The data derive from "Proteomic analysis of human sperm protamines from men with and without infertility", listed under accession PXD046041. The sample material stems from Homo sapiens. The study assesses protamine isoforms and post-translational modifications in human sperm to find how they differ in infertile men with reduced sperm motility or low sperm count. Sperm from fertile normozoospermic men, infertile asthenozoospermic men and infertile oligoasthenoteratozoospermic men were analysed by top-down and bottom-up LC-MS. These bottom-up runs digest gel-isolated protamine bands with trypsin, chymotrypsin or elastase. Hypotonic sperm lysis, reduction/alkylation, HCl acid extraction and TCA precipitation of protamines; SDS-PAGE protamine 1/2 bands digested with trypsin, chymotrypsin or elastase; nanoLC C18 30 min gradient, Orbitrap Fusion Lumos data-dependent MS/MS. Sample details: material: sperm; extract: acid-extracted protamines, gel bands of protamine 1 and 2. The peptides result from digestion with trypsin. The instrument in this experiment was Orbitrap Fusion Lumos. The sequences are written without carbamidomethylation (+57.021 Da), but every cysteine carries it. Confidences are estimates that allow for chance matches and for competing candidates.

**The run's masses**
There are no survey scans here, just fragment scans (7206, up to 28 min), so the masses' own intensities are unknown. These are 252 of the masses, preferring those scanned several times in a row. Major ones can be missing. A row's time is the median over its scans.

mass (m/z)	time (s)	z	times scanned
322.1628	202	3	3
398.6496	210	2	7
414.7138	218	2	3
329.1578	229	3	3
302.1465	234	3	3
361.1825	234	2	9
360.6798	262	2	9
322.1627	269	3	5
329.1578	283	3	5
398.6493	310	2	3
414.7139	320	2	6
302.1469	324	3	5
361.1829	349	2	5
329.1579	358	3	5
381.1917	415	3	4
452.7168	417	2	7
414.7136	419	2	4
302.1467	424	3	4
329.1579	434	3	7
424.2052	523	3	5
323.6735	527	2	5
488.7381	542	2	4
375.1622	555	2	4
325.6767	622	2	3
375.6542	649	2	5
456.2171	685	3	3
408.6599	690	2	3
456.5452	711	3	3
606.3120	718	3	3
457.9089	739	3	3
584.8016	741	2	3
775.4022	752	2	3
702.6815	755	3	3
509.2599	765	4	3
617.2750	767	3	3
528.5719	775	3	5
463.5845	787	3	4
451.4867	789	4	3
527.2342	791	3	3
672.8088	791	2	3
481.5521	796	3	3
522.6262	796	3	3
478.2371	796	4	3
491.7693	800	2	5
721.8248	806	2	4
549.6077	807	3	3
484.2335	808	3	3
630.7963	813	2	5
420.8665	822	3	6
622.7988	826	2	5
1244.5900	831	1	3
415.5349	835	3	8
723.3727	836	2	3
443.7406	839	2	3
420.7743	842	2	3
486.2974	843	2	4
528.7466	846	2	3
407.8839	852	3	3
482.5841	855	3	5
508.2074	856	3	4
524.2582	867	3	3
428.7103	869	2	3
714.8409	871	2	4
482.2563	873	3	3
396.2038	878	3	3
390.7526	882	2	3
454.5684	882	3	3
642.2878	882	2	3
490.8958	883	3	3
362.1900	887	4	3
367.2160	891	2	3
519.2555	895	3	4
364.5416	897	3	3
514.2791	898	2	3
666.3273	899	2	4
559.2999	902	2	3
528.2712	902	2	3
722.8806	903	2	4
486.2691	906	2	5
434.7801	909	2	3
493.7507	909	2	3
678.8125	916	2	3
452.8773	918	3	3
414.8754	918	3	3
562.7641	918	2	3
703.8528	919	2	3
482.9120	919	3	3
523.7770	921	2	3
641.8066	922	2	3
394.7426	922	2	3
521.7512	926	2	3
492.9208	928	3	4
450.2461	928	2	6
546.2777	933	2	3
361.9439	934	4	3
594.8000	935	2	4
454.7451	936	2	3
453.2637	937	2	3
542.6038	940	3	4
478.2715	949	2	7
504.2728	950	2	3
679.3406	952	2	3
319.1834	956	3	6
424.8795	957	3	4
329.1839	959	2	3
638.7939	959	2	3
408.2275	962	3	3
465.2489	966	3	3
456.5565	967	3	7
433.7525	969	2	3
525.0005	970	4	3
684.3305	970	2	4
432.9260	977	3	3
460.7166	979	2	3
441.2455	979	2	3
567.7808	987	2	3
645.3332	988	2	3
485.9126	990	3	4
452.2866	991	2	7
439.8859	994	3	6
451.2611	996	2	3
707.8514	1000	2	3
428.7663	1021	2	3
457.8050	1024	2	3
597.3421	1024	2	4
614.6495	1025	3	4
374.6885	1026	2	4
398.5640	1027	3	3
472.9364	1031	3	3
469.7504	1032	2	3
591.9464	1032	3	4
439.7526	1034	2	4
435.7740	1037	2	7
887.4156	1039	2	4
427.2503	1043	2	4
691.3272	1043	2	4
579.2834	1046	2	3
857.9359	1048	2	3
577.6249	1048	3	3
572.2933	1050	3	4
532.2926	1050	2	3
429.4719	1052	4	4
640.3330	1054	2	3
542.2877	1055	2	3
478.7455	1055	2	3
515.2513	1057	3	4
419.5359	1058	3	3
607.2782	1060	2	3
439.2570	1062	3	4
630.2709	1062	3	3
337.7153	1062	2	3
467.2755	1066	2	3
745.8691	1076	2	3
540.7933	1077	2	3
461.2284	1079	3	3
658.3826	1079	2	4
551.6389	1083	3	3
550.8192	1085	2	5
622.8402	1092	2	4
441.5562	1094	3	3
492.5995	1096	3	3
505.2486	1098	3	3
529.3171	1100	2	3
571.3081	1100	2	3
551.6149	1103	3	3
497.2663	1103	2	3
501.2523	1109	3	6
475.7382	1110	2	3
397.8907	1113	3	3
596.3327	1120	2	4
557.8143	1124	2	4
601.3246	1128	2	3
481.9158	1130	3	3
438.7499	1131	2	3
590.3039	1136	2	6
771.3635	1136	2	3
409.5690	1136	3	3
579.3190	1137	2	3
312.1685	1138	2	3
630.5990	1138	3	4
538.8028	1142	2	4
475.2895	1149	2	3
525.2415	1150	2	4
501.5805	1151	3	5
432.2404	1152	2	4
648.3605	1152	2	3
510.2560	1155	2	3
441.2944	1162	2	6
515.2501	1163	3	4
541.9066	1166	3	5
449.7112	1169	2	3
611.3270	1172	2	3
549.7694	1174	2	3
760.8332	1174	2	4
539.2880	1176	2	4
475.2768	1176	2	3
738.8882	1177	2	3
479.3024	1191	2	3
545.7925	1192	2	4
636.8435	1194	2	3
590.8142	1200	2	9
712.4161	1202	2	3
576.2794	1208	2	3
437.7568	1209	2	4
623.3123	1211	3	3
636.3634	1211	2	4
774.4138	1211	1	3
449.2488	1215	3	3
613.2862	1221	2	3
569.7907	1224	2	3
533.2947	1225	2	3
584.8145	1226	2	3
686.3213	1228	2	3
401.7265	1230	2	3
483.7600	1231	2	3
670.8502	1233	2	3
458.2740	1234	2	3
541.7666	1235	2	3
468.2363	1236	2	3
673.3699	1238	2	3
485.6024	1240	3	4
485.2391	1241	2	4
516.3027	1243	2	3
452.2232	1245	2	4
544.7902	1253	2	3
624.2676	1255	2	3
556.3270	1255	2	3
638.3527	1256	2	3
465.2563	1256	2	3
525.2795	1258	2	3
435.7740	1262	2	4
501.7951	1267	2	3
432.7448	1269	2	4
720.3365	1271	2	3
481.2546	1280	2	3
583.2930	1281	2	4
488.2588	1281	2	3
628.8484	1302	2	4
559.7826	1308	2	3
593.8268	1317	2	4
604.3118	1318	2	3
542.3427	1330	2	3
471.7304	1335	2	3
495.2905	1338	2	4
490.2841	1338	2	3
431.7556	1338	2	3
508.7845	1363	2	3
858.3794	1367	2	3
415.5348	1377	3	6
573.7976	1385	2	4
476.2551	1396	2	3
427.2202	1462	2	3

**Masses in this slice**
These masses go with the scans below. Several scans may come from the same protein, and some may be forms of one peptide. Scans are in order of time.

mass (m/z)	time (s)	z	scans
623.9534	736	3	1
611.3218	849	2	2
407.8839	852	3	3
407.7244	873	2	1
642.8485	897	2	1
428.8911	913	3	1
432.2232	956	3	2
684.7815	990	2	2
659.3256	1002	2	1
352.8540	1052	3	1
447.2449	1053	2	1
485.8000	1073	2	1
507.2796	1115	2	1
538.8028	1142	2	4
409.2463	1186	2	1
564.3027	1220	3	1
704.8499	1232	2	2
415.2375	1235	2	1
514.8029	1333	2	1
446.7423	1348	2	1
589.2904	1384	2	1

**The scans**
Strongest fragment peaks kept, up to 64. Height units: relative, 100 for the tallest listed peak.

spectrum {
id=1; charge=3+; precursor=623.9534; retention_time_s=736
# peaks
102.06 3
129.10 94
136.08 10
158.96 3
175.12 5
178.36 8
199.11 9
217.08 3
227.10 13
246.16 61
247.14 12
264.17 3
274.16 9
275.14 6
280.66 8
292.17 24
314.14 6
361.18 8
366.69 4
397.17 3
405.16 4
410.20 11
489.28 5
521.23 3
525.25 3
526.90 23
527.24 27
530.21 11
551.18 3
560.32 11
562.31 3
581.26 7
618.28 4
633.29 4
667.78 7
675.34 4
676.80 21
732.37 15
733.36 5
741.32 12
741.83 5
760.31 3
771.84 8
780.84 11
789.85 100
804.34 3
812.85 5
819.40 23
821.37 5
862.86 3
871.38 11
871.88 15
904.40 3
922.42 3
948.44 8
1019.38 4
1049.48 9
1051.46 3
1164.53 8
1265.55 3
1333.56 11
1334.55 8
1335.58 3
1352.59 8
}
Peak annotations: Imm-E at 102.06, Imm-Y at 136.08, y1 at 175.12, internal PE-CO at 199.11, internal ES at 217.08, internal PE at 227.10, y2 at 246.16, a2 at 264.17, b2-H2O at 274.16, b2-NH3 at 275.14, y5 2+ at 280.66, b2 at 292.17, internal PES at 314.14, y3 at 361.18, y7 2+ at 366.69, internal STDT at 405.16, y8 2+ at 410.20, y4 at 489.28, y10 2+ at 525.25, y15 3+ at 526.90, y15 3+ M+1 at 527.24, internal PESTD at 530.21, y5 at 560.32, y16 3+ at 581.26, p-NH3 3+ at 618.28, y12 2+ at 633.29, y6 at 675.34, y13 2+ at 676.80, y7 at 732.37, y14 2+ at 741.32, y15-H2O 2+ at 780.84, y15 2+ at 789.85, b7-NH3 at 804.34, b15 2+ at 812.85, y8 at 819.40, b7 at 821.37, y16-NH3 2+ at 862.86, y16 2+ at 871.38, y16 2+ M+1 at 871.88, b8-H2O at 904.40, b8 at 922.42, y9 at 948.44, y10 at 1049.48, b9 at 1051.46, y11 at 1164.53, y12 at 1265.55, y13 at 1352.59
Likeliest peptide: KYPESTDTESGDAKDAR, near certain, 99%
Protein: Cylicin-1 (CYLC1, P35663)

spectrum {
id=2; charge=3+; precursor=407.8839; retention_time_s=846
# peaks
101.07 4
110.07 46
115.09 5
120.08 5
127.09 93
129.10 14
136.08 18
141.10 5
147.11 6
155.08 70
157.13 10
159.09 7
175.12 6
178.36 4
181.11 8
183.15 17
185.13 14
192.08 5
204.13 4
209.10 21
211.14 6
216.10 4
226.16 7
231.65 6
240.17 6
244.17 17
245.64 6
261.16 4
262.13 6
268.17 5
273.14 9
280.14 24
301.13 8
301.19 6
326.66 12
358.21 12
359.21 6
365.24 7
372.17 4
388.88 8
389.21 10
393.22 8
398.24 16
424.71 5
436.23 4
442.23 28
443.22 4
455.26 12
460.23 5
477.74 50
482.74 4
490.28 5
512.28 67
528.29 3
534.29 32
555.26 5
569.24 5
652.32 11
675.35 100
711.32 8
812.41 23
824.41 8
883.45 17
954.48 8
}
Peak annotations: Imm-H at 110.07, a2 at 127.09, y1-H2O at 129.10, Imm-Y at 136.08, y1 at 147.11, b2 at 155.08, internal IA-CO at 157.13, internal AH-CO at 181.11, internal PI-CO at 183.15, internal IA at 185.13, internal AH at 209.10, internal PI at 211.14, y2-H2O at 226.16, a3 at 240.17, y2 at 244.17, b3 at 268.17, internal HY-CO at 273.14, internal AAH at 280.14, internal HY at 301.13, y3 at 301.19, internal AHY at 372.17, y12 3+ at 388.88, y12 3+ M+1 at 389.21, internal IAAH at 393.22, y4 at 398.24, y9 2+ at 442.23, y5 at 455.26, y10 2+ at 477.74, internal PIAAH at 490.28, y6 at 512.28, y11 2+ at 534.29, y7 at 675.35, y8 at 812.41, b9 at 824.41, y9 at 883.45, y10 at 954.48
Likeliest peptide: GPIAAHYGGPGPK, near certain, 99%
Protein: Ciliary microtubule associated protein 1B (CIMAP1B, A8MYP8)

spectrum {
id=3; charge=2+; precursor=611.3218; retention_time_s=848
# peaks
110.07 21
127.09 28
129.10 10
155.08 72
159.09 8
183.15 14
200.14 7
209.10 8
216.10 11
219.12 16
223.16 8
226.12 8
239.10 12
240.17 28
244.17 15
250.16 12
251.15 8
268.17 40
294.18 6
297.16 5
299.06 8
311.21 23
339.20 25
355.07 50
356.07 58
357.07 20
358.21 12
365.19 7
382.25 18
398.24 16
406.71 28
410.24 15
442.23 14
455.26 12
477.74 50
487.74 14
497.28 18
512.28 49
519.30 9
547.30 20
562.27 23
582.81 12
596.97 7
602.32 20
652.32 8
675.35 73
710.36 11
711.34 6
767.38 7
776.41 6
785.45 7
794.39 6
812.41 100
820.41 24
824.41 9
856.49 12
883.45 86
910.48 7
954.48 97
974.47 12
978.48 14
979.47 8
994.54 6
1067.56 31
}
The same neutral mass as scan 2, in a different charge state and at about the same time. The peaks in common include scan 2's y5, y6, y7, y8, y9, y9 2+, y10 and y10 2+.
Peak annotations: Imm-H at 110.07, a2 at 127.09, y1-H2O at 129.10, b2 at 155.08, internal AH at 209.10, a3 at 240.17, y2 at 244.17, b3-H2O at 250.16, b3 at 268.17, a4 at 311.21, b4 at 339.20, a5 at 382.25, y4 at 398.24, y8 2+ at 406.71, b5 at 410.24, y9 2+ at 442.23, y5 at 455.26, y10 2+ at 477.74, y6 at 512.28, a6 at 519.30, b6 at 547.30, y12 2+ at 582.81, p-H2O 2+ at 602.32, y7 at 675.35, b7 at 710.36, b8 at 767.38, y8 at 812.41, b9 at 824.41, y9 at 883.45, y10 at 954.48, b11 at 978.48, y11 at 1067.56
Likeliest peptide: GPIAAHYGGPGPK, near certain, 99%
Protein: Ciliary microtubule associated protein 1B (CIMAP1B, A8MYP8)

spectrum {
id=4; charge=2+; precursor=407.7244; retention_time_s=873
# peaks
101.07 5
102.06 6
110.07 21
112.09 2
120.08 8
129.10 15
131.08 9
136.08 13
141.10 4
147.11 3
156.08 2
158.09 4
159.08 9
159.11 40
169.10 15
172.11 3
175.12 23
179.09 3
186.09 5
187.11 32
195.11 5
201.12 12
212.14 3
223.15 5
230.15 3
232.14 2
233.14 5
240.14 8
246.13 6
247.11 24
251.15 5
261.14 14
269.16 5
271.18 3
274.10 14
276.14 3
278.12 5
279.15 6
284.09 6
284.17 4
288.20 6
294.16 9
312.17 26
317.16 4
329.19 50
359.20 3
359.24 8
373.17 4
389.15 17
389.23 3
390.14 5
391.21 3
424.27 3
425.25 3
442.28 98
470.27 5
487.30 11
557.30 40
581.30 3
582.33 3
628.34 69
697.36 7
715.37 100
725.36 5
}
Peak annotations: Imm-R-NH3 at 112.09, internal SA-CO at 131.08, y1-NH3 at 158.09, internal SA at 159.08, a2 at 159.11, b2-H2O at 169.10, y1 at 175.12, b2 at 187.11, a3 at 230.15, y2 at 232.14, b3-H2O at 240.14, internal SAD at 274.10, y3-NH3 at 312.17, y3 at 329.19, b4 at 373.17, y4-H2O at 424.27, y4-NH3 at 425.25, y4 at 442.28, y5 at 557.30, y6 at 628.34, y7-H2O at 697.36, y7 at 715.37
Likeliest peptide: VSADLPGR, very likely, 95%
Protein: Piercer of microtubule wall 1 protein (PIERCE1, Q5BN46)

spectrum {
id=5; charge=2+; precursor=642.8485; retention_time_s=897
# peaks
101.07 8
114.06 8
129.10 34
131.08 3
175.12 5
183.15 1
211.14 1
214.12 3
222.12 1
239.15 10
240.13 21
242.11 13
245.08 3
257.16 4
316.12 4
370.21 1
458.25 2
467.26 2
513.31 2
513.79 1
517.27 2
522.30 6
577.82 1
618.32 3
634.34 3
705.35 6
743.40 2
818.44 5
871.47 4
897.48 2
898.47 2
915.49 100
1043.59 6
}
Peak annotations: Imm-Q at 101.07, b1 at 114.06, y1 at 175.12, internal PL-CO at 183.15, internal PL at 211.14, a2 at 214.12, b2 at 242.11, internal QK at 257.16, b3 at 370.21, y9 2+ at 458.25, b4 at 467.26, y10-NH3 2+ at 513.79, y5 at 517.27, y10 2+ at 522.30, y11-NH3 2+ at 577.82, y6 at 618.32, p-NH3 2+ at 634.34, y7 at 705.35, y8 at 818.44, y9-H2O at 897.48, y9-NH3 at 898.47, y9 at 915.49, y10 at 1043.59
Likeliest peptide: (+42.01)-AQKPLSTAAAER, near certain, 99%
Protein: Ciliary microtubule inner protein 1 (CIMIP1, Q9H1P6)

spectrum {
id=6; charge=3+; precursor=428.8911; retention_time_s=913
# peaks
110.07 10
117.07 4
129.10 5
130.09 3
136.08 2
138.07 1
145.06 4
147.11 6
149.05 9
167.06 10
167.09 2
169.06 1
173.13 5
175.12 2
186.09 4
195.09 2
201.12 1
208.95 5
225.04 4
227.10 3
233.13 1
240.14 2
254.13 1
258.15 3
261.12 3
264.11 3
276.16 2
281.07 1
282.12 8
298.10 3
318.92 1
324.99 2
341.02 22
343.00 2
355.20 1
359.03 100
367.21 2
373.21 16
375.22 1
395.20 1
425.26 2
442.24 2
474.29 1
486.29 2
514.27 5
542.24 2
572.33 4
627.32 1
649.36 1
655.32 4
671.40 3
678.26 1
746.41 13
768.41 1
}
Peak annotations: Imm-H at 110.07, a2 at 117.07, y1-H2O at 129.10, y1-NH3 at 130.09, Imm-Y at 136.08, b2 at 145.06, y1 at 147.11, b3-H2O at 240.14, b3 at 258.15, internal SGH-H2O at 264.11, y2 at 276.16, internal SGH at 282.12, y3-H2O at 355.20, y3 at 373.21, internal ISGH at 395.20, y7 2+ at 442.24, y4 at 486.29, y9 2+ at 514.27, y5 at 649.36, y6 at 746.41
Likeliest peptide: GSISGHPYLPEK, near certain, 99%
Protein: Sperm microtubule inner protein 6 (SPMIP6, Q8NCR6)

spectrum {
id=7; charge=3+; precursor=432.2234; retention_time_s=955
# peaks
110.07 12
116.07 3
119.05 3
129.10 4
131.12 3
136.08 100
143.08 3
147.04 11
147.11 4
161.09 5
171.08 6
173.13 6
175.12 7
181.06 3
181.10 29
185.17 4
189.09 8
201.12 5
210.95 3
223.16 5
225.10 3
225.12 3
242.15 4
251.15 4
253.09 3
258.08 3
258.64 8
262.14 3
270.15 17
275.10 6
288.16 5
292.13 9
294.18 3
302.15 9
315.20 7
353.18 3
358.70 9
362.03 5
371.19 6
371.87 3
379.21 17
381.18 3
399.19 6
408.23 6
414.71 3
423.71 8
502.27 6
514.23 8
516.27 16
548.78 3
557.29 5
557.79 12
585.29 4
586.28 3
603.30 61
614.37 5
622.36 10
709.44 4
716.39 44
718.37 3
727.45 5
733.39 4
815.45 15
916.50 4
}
Peak annotations: Imm-H at 110.07, Imm-Y at 136.08, internal ST-CO at 161.09, internal ST-H2O at 171.08, internal TV-CO at 173.13, y1 at 175.12, internal ST at 189.09, internal TV at 201.12, internal SH at 225.10, y4 2+ at 258.64, internal STV-H2O at 270.15, b2-NH3 at 275.10, internal STV at 288.16, b2 at 292.13, y5 2+ at 302.15, y6 2+ at 358.70, y3 at 379.21, y7 2+ at 408.23, y9 2+ at 502.27, y4 at 516.27, y10-H2O 2+ at 557.29, y10-NH3 2+ at 557.79, y5-H2O at 585.29, y5 at 603.30, y6 at 716.39, y7 at 815.45, y8 at 916.50
Likeliest peptide: YQSTVISHGFR, near certain, 99%
Protein: Sperm-associated microtubule inner protein 10 (SPMIP10, Q6ZNM6)

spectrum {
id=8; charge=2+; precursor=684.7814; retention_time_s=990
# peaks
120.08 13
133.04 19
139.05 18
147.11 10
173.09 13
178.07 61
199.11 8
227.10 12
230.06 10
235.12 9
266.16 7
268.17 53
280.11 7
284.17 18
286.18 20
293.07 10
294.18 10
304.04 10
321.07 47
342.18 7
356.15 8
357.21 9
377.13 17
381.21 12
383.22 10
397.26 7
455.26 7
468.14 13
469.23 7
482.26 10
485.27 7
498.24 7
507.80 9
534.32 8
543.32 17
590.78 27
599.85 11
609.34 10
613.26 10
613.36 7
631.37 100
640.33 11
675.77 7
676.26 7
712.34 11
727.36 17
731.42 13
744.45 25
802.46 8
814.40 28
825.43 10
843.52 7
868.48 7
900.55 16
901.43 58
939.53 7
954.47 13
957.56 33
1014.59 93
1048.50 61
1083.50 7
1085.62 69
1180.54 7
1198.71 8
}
Peak annotations: Imm-F at 120.08, a1 at 133.04, y1 at 147.11, a2 at 293.07, y2 at 294.18, b2 at 321.07, y3 at 381.21, b3 at 468.14, y4 at 482.26, y6 at 640.33, p-H2O 2+ at 675.77, p-NH3 2+ at 676.26, y7 at 727.36, y8 at 814.40, y9 at 901.43, y10 at 1048.50
Likeliest peptide: CCFSSSGTTSFK, near certain, 99%
Protein: FMR1 neighbor protein (FMR1NB, Q8N0W7)

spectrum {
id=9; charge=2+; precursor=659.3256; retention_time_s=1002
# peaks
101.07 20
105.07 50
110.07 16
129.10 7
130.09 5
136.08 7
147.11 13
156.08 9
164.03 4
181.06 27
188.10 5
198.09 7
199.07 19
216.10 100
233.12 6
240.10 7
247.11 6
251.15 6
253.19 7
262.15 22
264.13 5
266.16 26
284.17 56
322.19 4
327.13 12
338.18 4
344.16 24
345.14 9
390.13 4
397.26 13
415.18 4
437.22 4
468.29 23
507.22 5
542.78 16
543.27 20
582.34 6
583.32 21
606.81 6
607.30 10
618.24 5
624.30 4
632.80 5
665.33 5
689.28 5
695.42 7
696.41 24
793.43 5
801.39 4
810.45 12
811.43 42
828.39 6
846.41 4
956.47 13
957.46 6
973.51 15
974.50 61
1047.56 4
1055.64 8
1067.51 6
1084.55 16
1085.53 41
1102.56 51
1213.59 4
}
Peak annotations: nothing assigned
Likeliest peptide: none found
Several fragments fit a peptide of similar m/z: SQQYDLNALHK, charge 2, m/z 658.83; its peaks: y1 at 147.11, b2 at 216.10, y2 at 284.17, b3 at 344.16, y3 at 397.26, y4 at 468.29, b4 at 507.22, y6 at 695.42, y7 at 810.45, y8 at 973.51

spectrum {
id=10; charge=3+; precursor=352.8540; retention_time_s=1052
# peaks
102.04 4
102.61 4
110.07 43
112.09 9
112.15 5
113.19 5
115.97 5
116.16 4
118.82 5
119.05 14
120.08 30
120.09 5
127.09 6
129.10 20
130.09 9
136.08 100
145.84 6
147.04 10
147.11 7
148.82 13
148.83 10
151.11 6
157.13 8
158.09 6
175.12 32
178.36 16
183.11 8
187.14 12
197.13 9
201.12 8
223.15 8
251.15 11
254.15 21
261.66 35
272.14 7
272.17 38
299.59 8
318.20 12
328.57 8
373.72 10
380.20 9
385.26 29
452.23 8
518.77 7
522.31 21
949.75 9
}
Peak annotations: Imm-H at 110.07, Imm-R-NH3 at 112.09, Imm-Y at 136.08, y1-NH3 at 158.09, y1 at 175.12, internal IH-CO at 223.15, internal IH at 251.15, y4 2+ at 261.66, y2 at 272.17, y5 2+ at 318.20, y6-H2O 2+ at 373.72, internal EIH at 380.20, y3 at 385.26, y4 at 522.31
Likeliest peptide: YEEIHLPR, near certain, 99%
Protein: Sperm-associated microtubule inner protein 10 (SPMIP10, Q6ZNM6)

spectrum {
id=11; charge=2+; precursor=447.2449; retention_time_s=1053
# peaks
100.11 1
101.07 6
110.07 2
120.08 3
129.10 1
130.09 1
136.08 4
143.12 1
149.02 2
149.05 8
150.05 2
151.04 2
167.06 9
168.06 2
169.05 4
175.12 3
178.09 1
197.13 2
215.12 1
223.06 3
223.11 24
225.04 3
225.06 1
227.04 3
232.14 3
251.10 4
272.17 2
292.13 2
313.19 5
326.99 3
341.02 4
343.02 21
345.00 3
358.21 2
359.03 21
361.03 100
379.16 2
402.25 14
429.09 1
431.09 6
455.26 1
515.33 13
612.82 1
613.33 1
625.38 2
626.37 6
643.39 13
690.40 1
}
Peak annotations: Imm-Q at 101.07, Imm-Y at 136.08, y1 at 175.12, y2-NH3 at 215.12, a2 at 223.11, y2 at 232.14, b2 at 251.10, b3 at 379.16, y4 at 402.25, y5 at 515.33, y6-NH3 at 626.37, y6 at 643.39
Likeliest peptide: SYQLGIGR, near certain, 98%
Protein: Cation channel sperm-associated auxiliary subunit zeta (CATSPERZ, Q9NTU4)

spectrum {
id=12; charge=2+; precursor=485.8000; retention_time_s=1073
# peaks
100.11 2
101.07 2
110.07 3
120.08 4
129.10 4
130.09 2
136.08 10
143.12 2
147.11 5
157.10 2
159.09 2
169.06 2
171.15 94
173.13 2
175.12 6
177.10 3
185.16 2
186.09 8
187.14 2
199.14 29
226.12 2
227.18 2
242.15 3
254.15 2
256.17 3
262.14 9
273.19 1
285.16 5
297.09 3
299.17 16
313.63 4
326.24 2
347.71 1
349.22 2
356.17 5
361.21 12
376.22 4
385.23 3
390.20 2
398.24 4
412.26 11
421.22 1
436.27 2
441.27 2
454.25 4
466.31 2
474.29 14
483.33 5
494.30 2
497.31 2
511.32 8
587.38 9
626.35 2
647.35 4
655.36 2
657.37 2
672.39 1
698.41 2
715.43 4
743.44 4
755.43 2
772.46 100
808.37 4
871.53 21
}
Peak annotations: Imm-Q at 101.07, y1-H2O at 129.10, y1-NH3 at 130.09, y1 at 147.11, internal VG at 157.10, a2 at 171.15, internal GQ at 186.09, b2 at 199.14, internal IL at 227.18, internal QI at 242.15, b3 at 256.17, y2 at 262.14, internal VGQ at 285.16, internal GQI at 299.17, internal ILV at 326.24, y6-H2O 2+ at 349.22, y3 at 361.21, internal VGQI at 398.24, internal GQIL at 412.26, y8 2+ at 436.27, y4 at 474.29, b5 at 497.31, y5 at 587.38, y6-NH3 at 698.41, y6 at 715.43, y7-NH3 at 755.43, y7 at 772.46, y8 at 871.53
Likeliest peptide: VVGQILVDK, near certain, 99%
Protein: Spermatogenesis-associated protein 31E1 (SPATA31E1, Q6ZUB1)

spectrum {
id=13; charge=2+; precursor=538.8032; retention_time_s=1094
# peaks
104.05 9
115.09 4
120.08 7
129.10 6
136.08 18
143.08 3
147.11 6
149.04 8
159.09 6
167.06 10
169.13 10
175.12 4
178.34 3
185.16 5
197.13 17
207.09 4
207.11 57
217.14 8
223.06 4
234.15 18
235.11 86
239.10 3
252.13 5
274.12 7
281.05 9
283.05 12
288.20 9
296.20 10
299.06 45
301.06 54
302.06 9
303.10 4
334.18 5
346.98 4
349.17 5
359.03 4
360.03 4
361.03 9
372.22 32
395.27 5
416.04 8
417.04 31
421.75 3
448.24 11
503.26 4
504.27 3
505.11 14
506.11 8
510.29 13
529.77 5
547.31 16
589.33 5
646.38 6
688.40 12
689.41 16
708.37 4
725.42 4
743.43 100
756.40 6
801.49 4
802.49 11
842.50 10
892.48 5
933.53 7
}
Peak annotations: y1-H2O at 129.10, Imm-Y at 136.08, y1 at 147.11, internal VP-CO at 169.13, internal VP at 197.13, a2 at 207.11, y2 at 234.15, b2 at 235.11, internal VPV at 296.20, b3 at 334.18, y3 at 349.17, y7 2+ at 372.22, internal VPVV at 395.27, y8 2+ at 421.75, y4 at 448.24, internal PVVVD at 510.29, y5 at 547.31, y6 at 646.38, y7-H2O at 725.42, y7 at 743.43, y8 at 842.50
Likeliest peptide: AYVPVVVDSK, near certain, 99%
Protein: Ciliary microtubule inner protein 3 (CIMIP3, X6R8D5)

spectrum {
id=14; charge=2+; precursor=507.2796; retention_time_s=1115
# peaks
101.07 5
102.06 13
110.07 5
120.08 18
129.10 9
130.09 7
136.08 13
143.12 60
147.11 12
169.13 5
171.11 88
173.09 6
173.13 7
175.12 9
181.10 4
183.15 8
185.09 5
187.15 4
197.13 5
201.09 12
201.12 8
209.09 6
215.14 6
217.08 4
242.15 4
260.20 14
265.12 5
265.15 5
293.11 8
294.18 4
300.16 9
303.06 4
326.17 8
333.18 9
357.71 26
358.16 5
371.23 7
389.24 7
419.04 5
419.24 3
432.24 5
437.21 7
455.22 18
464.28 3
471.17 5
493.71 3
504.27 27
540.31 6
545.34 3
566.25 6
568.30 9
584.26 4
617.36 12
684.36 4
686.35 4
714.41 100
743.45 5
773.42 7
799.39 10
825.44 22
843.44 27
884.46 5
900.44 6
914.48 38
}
Peak annotations: Imm-E at 102.06, y1-H2O at 129.10, y1-NH3 at 130.09, a2 at 143.12, y1 at 147.11, b2 at 171.11, internal AE-CO at 173.09, internal AE at 201.09, y2 at 260.20, b3 at 300.16, internal PID at 326.17, y6 2+ at 357.71, internal IDE at 358.16, y3-H2O at 371.23, y3 at 389.24, internal EPID at 455.22, y4 at 504.27, internal PIDEL at 568.30, y5 at 617.36, y6 at 714.41, y7-H2O at 825.44, y7 at 843.44, y8 at 914.48
Likeliest peptide: VAEPIDELK, near certain, 99%
Protein: Spermatogenesis-associated protein 17 (SPATA17, Q96L03)

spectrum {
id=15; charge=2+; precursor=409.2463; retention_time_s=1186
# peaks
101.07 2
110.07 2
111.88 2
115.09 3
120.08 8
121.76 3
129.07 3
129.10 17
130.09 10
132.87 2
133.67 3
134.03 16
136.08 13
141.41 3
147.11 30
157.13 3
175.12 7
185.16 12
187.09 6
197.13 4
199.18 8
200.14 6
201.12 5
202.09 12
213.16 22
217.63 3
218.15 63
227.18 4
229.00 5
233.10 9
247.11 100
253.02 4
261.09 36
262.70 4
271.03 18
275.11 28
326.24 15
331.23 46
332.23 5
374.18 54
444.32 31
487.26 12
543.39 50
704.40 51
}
Peak annotations: y1-H2O at 129.10, y1-NH3 at 130.09, y1 at 147.11, internal LI-CO at 199.18, y2-H2O at 200.14, y2-NH3 at 201.12, y2 at 218.15, internal LI at 227.18, internal ME-CO at 233.10, internal ME at 261.09, y3 at 331.23, b3 at 374.18, y4 at 444.32, b4 at 487.26, y6 at 704.40
Likeliest peptide: IMELIAK, toss-up, 50%; or LMEIIAK, toss-up, 50%
The I/L forms fit the peaks equally well.
Protein: E3 ubiquitin-protein ligase TRIM36 (TRIM36, Q9NQ86) (or a close relative)

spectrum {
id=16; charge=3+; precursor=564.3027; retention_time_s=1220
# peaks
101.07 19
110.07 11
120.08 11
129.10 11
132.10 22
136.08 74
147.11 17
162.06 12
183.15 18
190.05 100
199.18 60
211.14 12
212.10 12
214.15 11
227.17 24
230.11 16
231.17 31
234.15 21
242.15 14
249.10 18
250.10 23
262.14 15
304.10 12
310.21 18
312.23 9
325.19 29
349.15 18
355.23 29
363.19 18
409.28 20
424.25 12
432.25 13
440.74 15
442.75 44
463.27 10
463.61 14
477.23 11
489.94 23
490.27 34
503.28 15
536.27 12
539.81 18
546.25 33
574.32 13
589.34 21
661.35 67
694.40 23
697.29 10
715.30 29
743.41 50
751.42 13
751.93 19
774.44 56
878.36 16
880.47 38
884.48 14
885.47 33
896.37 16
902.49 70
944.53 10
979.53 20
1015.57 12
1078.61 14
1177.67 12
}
Peak annotations: Imm-H at 110.07, y1-H2O at 129.10, y1 at 147.11, a1 at 162.06, b1 at 190.05, y2 at 234.15, y5-H2O 2+ at 242.15, b2 at 304.10, internal PIV at 310.21, internal IVV at 312.23, internal NPI at 325.19, internal PIVV at 409.28, internal NPIV at 424.25, y10 2+ at 440.74, y15 3+ at 463.27, y15 3+ M+1 at 463.61, y11 2+ at 490.27, y12 2+ at 539.81, y13 2+ at 589.34, y15 2+ at 694.40, y9 at 743.41, y16 2+ at 751.42, y16 2+ M+1 at 751.93, y10 at 880.47, y11 at 979.53, y12 at 1078.61, y13 at 1177.67
Likeliest peptide: (+42.01)-M(+15.99)NPIVVVHGGGAGPISK, near certain, 99%
Protein: Isoaspartyl peptidase/L-asparaginase (ASRGL1, Q7L266)

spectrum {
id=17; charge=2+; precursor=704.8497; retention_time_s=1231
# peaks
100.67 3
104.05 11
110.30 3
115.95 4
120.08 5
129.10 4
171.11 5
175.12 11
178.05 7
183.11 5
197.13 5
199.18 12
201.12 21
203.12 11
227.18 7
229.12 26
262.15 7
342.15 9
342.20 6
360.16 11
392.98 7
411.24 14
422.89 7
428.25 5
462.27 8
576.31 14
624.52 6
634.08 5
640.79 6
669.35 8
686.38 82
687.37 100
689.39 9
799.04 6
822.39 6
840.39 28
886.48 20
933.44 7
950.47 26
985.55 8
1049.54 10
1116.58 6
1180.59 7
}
Peak annotations: Imm-M at 104.05, y1 at 175.12, a2 at 201.12, b2 at 229.12, y2 at 262.15, b3-H2O at 342.15, b3 at 360.16, internal LNSL at 428.25, y4 at 462.27, y5 at 576.31, y6 at 689.39, y8-CH4SO at 886.48, y8-NH3 at 933.44, y8 at 950.47, y9 at 1049.54, y10-CH4SO at 1116.58, y10 at 1180.59
Likeliest peptide: EVMVNM(+15.99)LNSLSR, near certain, 99%
Protein: Sperm microtubule inner protein 6 (SPMIP6, Q8NCR6)

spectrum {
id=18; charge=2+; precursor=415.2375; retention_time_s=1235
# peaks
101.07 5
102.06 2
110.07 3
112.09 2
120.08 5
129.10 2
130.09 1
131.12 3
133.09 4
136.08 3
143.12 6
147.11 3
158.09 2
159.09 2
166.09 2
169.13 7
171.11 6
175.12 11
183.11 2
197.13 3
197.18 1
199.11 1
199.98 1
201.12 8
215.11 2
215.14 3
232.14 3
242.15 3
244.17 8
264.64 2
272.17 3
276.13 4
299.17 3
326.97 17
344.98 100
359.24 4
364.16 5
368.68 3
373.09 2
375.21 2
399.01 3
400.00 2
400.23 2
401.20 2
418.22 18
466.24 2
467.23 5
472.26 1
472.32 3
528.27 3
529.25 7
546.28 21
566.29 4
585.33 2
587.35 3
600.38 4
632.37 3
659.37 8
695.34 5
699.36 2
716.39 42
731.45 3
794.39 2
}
Peak annotations: Imm-Q at 101.07, Imm-R-NH3 at 112.09, a2 at 143.12, y1-NH3 at 158.09, Imm-W at 159.09, b2 at 171.11, y1 at 175.12, y2-NH3 at 215.11, y2 at 232.14, internal GLQ at 299.17, y3-NH3 at 401.20, y3 at 418.22, y4-H2O at 528.27, y4-NH3 at 529.25, y4 at 546.28, y5 at 659.37, y6-NH3 at 699.36, y6 at 716.39
Likeliest peptide: LGLQWGR, near certain, 99%
Protein: Spermatogenesis-associated protein 31E1 (SPATA31E1, Q6ZUB1)

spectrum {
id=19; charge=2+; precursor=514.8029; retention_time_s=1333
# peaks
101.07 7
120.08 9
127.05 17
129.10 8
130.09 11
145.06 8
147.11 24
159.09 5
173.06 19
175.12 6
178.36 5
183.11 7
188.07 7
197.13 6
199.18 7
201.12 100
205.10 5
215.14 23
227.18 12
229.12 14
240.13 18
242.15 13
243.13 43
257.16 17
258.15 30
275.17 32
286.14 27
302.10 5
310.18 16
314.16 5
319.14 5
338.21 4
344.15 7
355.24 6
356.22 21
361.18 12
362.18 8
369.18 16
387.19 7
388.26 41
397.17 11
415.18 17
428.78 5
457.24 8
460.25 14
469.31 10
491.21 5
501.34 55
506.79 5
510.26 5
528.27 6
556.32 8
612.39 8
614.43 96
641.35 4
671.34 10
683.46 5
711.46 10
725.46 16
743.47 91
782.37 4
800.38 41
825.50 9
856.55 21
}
Peak annotations: Imm-Q at 101.07, y1-H2O at 129.10, y1-NH3 at 130.09, a2 at 145.06, y1 at 147.11, b2 at 173.06, internal IL-CO at 199.18, internal DL-CO at 201.12, internal LE-CO at 215.14, internal IL at 227.18, internal DL at 229.12, internal LQ at 242.15, internal LE at 243.13, y2-H2O at 257.16, a3 at 258.15, y2 at 275.17, b3 at 286.14, internal LEI-H2O at 338.21, internal LLQ at 355.24, internal LEI at 356.22, a4 at 387.19, y3 at 388.26, b4-H2O at 397.17, b4 at 415.18, y7 2+ at 428.78, internal LEIL at 469.31, y4 at 501.34, b5-H2O at 510.26, b5 at 528.27, y5 at 614.43, b6 at 641.35, y6-H2O at 725.46, y6 at 743.47, y7 at 856.55
Likeliest peptide: GDLEILLQK, near certain, 99%
Protein: Beta-lactoglobulin (LGB, P02754, Bos taurus), a common contaminant

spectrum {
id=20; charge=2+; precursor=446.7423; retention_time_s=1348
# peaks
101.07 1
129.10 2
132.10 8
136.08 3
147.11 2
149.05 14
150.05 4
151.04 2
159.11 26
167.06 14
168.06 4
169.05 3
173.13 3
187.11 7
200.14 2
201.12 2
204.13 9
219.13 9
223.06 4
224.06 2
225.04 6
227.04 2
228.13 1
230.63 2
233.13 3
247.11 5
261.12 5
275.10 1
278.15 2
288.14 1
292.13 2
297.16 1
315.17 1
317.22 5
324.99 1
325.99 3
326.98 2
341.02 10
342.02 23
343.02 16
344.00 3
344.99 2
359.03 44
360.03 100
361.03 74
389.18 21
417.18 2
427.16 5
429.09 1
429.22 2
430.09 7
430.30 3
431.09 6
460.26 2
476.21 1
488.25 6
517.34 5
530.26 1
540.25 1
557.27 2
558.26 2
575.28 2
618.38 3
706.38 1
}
Peak annotations: Imm-Q at 101.07, y1-H2O at 129.10, Imm-Y at 136.08, y1 at 147.11, y2-NH3 at 187.11, y2 at 204.13, a2 at 247.11, b2 at 275.10, y3 at 317.22, y4 at 430.30, y5 at 517.34, b5-H2O at 558.26, y6 at 618.38
Likeliest peptide: (-17.03)-QYTSLLGK, very likely, 90%
Protein: Diablo IAP-binding mitochondrial protein (DIABLO, Q9NR28)

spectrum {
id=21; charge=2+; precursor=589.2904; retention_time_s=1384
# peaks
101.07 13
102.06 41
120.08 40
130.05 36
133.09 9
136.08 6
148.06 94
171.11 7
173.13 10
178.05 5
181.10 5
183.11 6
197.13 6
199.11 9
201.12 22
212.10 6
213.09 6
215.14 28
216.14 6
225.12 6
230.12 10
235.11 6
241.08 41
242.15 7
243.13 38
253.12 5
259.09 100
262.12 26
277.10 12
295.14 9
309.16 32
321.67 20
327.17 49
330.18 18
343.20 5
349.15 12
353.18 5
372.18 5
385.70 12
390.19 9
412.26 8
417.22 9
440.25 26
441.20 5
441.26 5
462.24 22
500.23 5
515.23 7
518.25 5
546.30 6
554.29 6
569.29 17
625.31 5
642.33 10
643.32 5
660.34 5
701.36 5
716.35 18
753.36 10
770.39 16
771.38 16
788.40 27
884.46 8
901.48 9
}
Peak annotations: Imm-Q at 101.07, Imm-E at 102.06, Imm-F at 120.08, y1-H2O at 130.05, y1 at 148.06, internal PT-CO at 171.11, a2 at 173.13, internal PT-H2O at 181.10, b2-H2O at 183.11, internal PT at 199.11, b2 at 201.12, internal NP at 212.10, internal LE-CO at 215.14, internal LE-H2O at 225.12, internal TQ at 230.12, internal SF at 235.11, internal QL at 242.15, internal LE at 243.13, y2-H2O at 259.09, internal FN at 262.12, y2 at 277.10, internal PTQ-H2O at 309.16, internal PTQ at 327.17, b3-H2O at 330.18, internal TQL at 343.20, internal SFN at 349.15, y3-H2O at 372.18, y3 at 390.19, internal PTQL at 440.25, b4 at 462.24, y4-H2O at 500.23, y4 at 518.25, internal PTQLE at 569.29, b6-H2O at 642.33, b6-NH3 at 643.32, b6 at 660.34, y6 at 716.35, b7-H2O at 770.39, b7-NH3 at 771.38, b7 at 788.40, b8-NH3 at 884.46, b8 at 901.48
Likeliest peptide: LSFNPTQLEE, near certain, 99%
Protein: Beta-lactoglobulin (LGB, P02754, Bos taurus), a common contaminant

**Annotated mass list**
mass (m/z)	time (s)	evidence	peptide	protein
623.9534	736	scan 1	KYPESTDTESGDAKDAR	CYLC1
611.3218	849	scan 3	GPIAAHYGGPGPK	CIMAP1B
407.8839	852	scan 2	GPIAAHYGGPGPK	CIMAP1B
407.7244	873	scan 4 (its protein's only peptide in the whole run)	VSADLPGR	PIERCE1 (rests on one peptide)
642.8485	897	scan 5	(+42.01)-AQKPLSTAAAER	CIMIP1
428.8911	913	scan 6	GSISGHPYLPEK	SPMIP6
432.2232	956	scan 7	YQSTVISHGFR	SPMIP10
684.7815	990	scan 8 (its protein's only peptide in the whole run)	CCFSSSGTTSFK	FMR1NB (rests on one peptide)
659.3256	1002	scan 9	unknown	-
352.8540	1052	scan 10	YEEIHLPR	SPMIP10
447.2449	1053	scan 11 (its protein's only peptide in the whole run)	SYQLGIGR	CATSPERZ (rests on one peptide)
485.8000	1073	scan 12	VVGQILVDK	SPATA31E1
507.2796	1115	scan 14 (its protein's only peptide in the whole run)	VAEPIDELK	SPATA17 (rests on one peptide)
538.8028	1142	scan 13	AYVPVVVDSK	CIMIP3
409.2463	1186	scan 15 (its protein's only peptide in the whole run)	IMELIAK (I or L uncertain)	TRIM36 (or a close relative) (rests on one peptide)
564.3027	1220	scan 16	(+42.01)-M(+15.99)NPIVVVHGGGAGPISK	ASRGL1
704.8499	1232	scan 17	EVMVNM(+15.99)LNSLSR	SPMIP6
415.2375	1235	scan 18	LGLQWGR	SPATA31E1
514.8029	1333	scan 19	GDLEILLQK	LGB of Bos taurus, a contaminant
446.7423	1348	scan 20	(-17.03)-QYTSLLGK	DIABLO
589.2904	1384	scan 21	LSFNPTQLEE	LGB of Bos taurus, a contaminant

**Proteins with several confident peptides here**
- Scans 6 and 17: 2 peptides of Sperm microtubule inner protein 6 (SPMIP6, Q8NCR6). These scans cover residues 75-86 and 160-171 of its 262 residues.
- Scans 7 and 10: 2 peptides of Sperm-associated microtubule inner protein 10 (SPMIP10, Q6ZNM6). These scans cover residues 30-37 and 120-130 of its 134 residues.
- Scans 12 and 18: 2 peptides of Spermatogenesis-associated protein 31E1 (SPATA31E1, Q6ZUB1). These scans cover residues 1322-1337 of its 1445 residues.
- Scans 19 and 21: 2 peptides of Beta-lactoglobulin (LGB, P02754, Bos taurus), a common contaminant. These scans cover residues 68-76 and 165-174 of its 178 residues.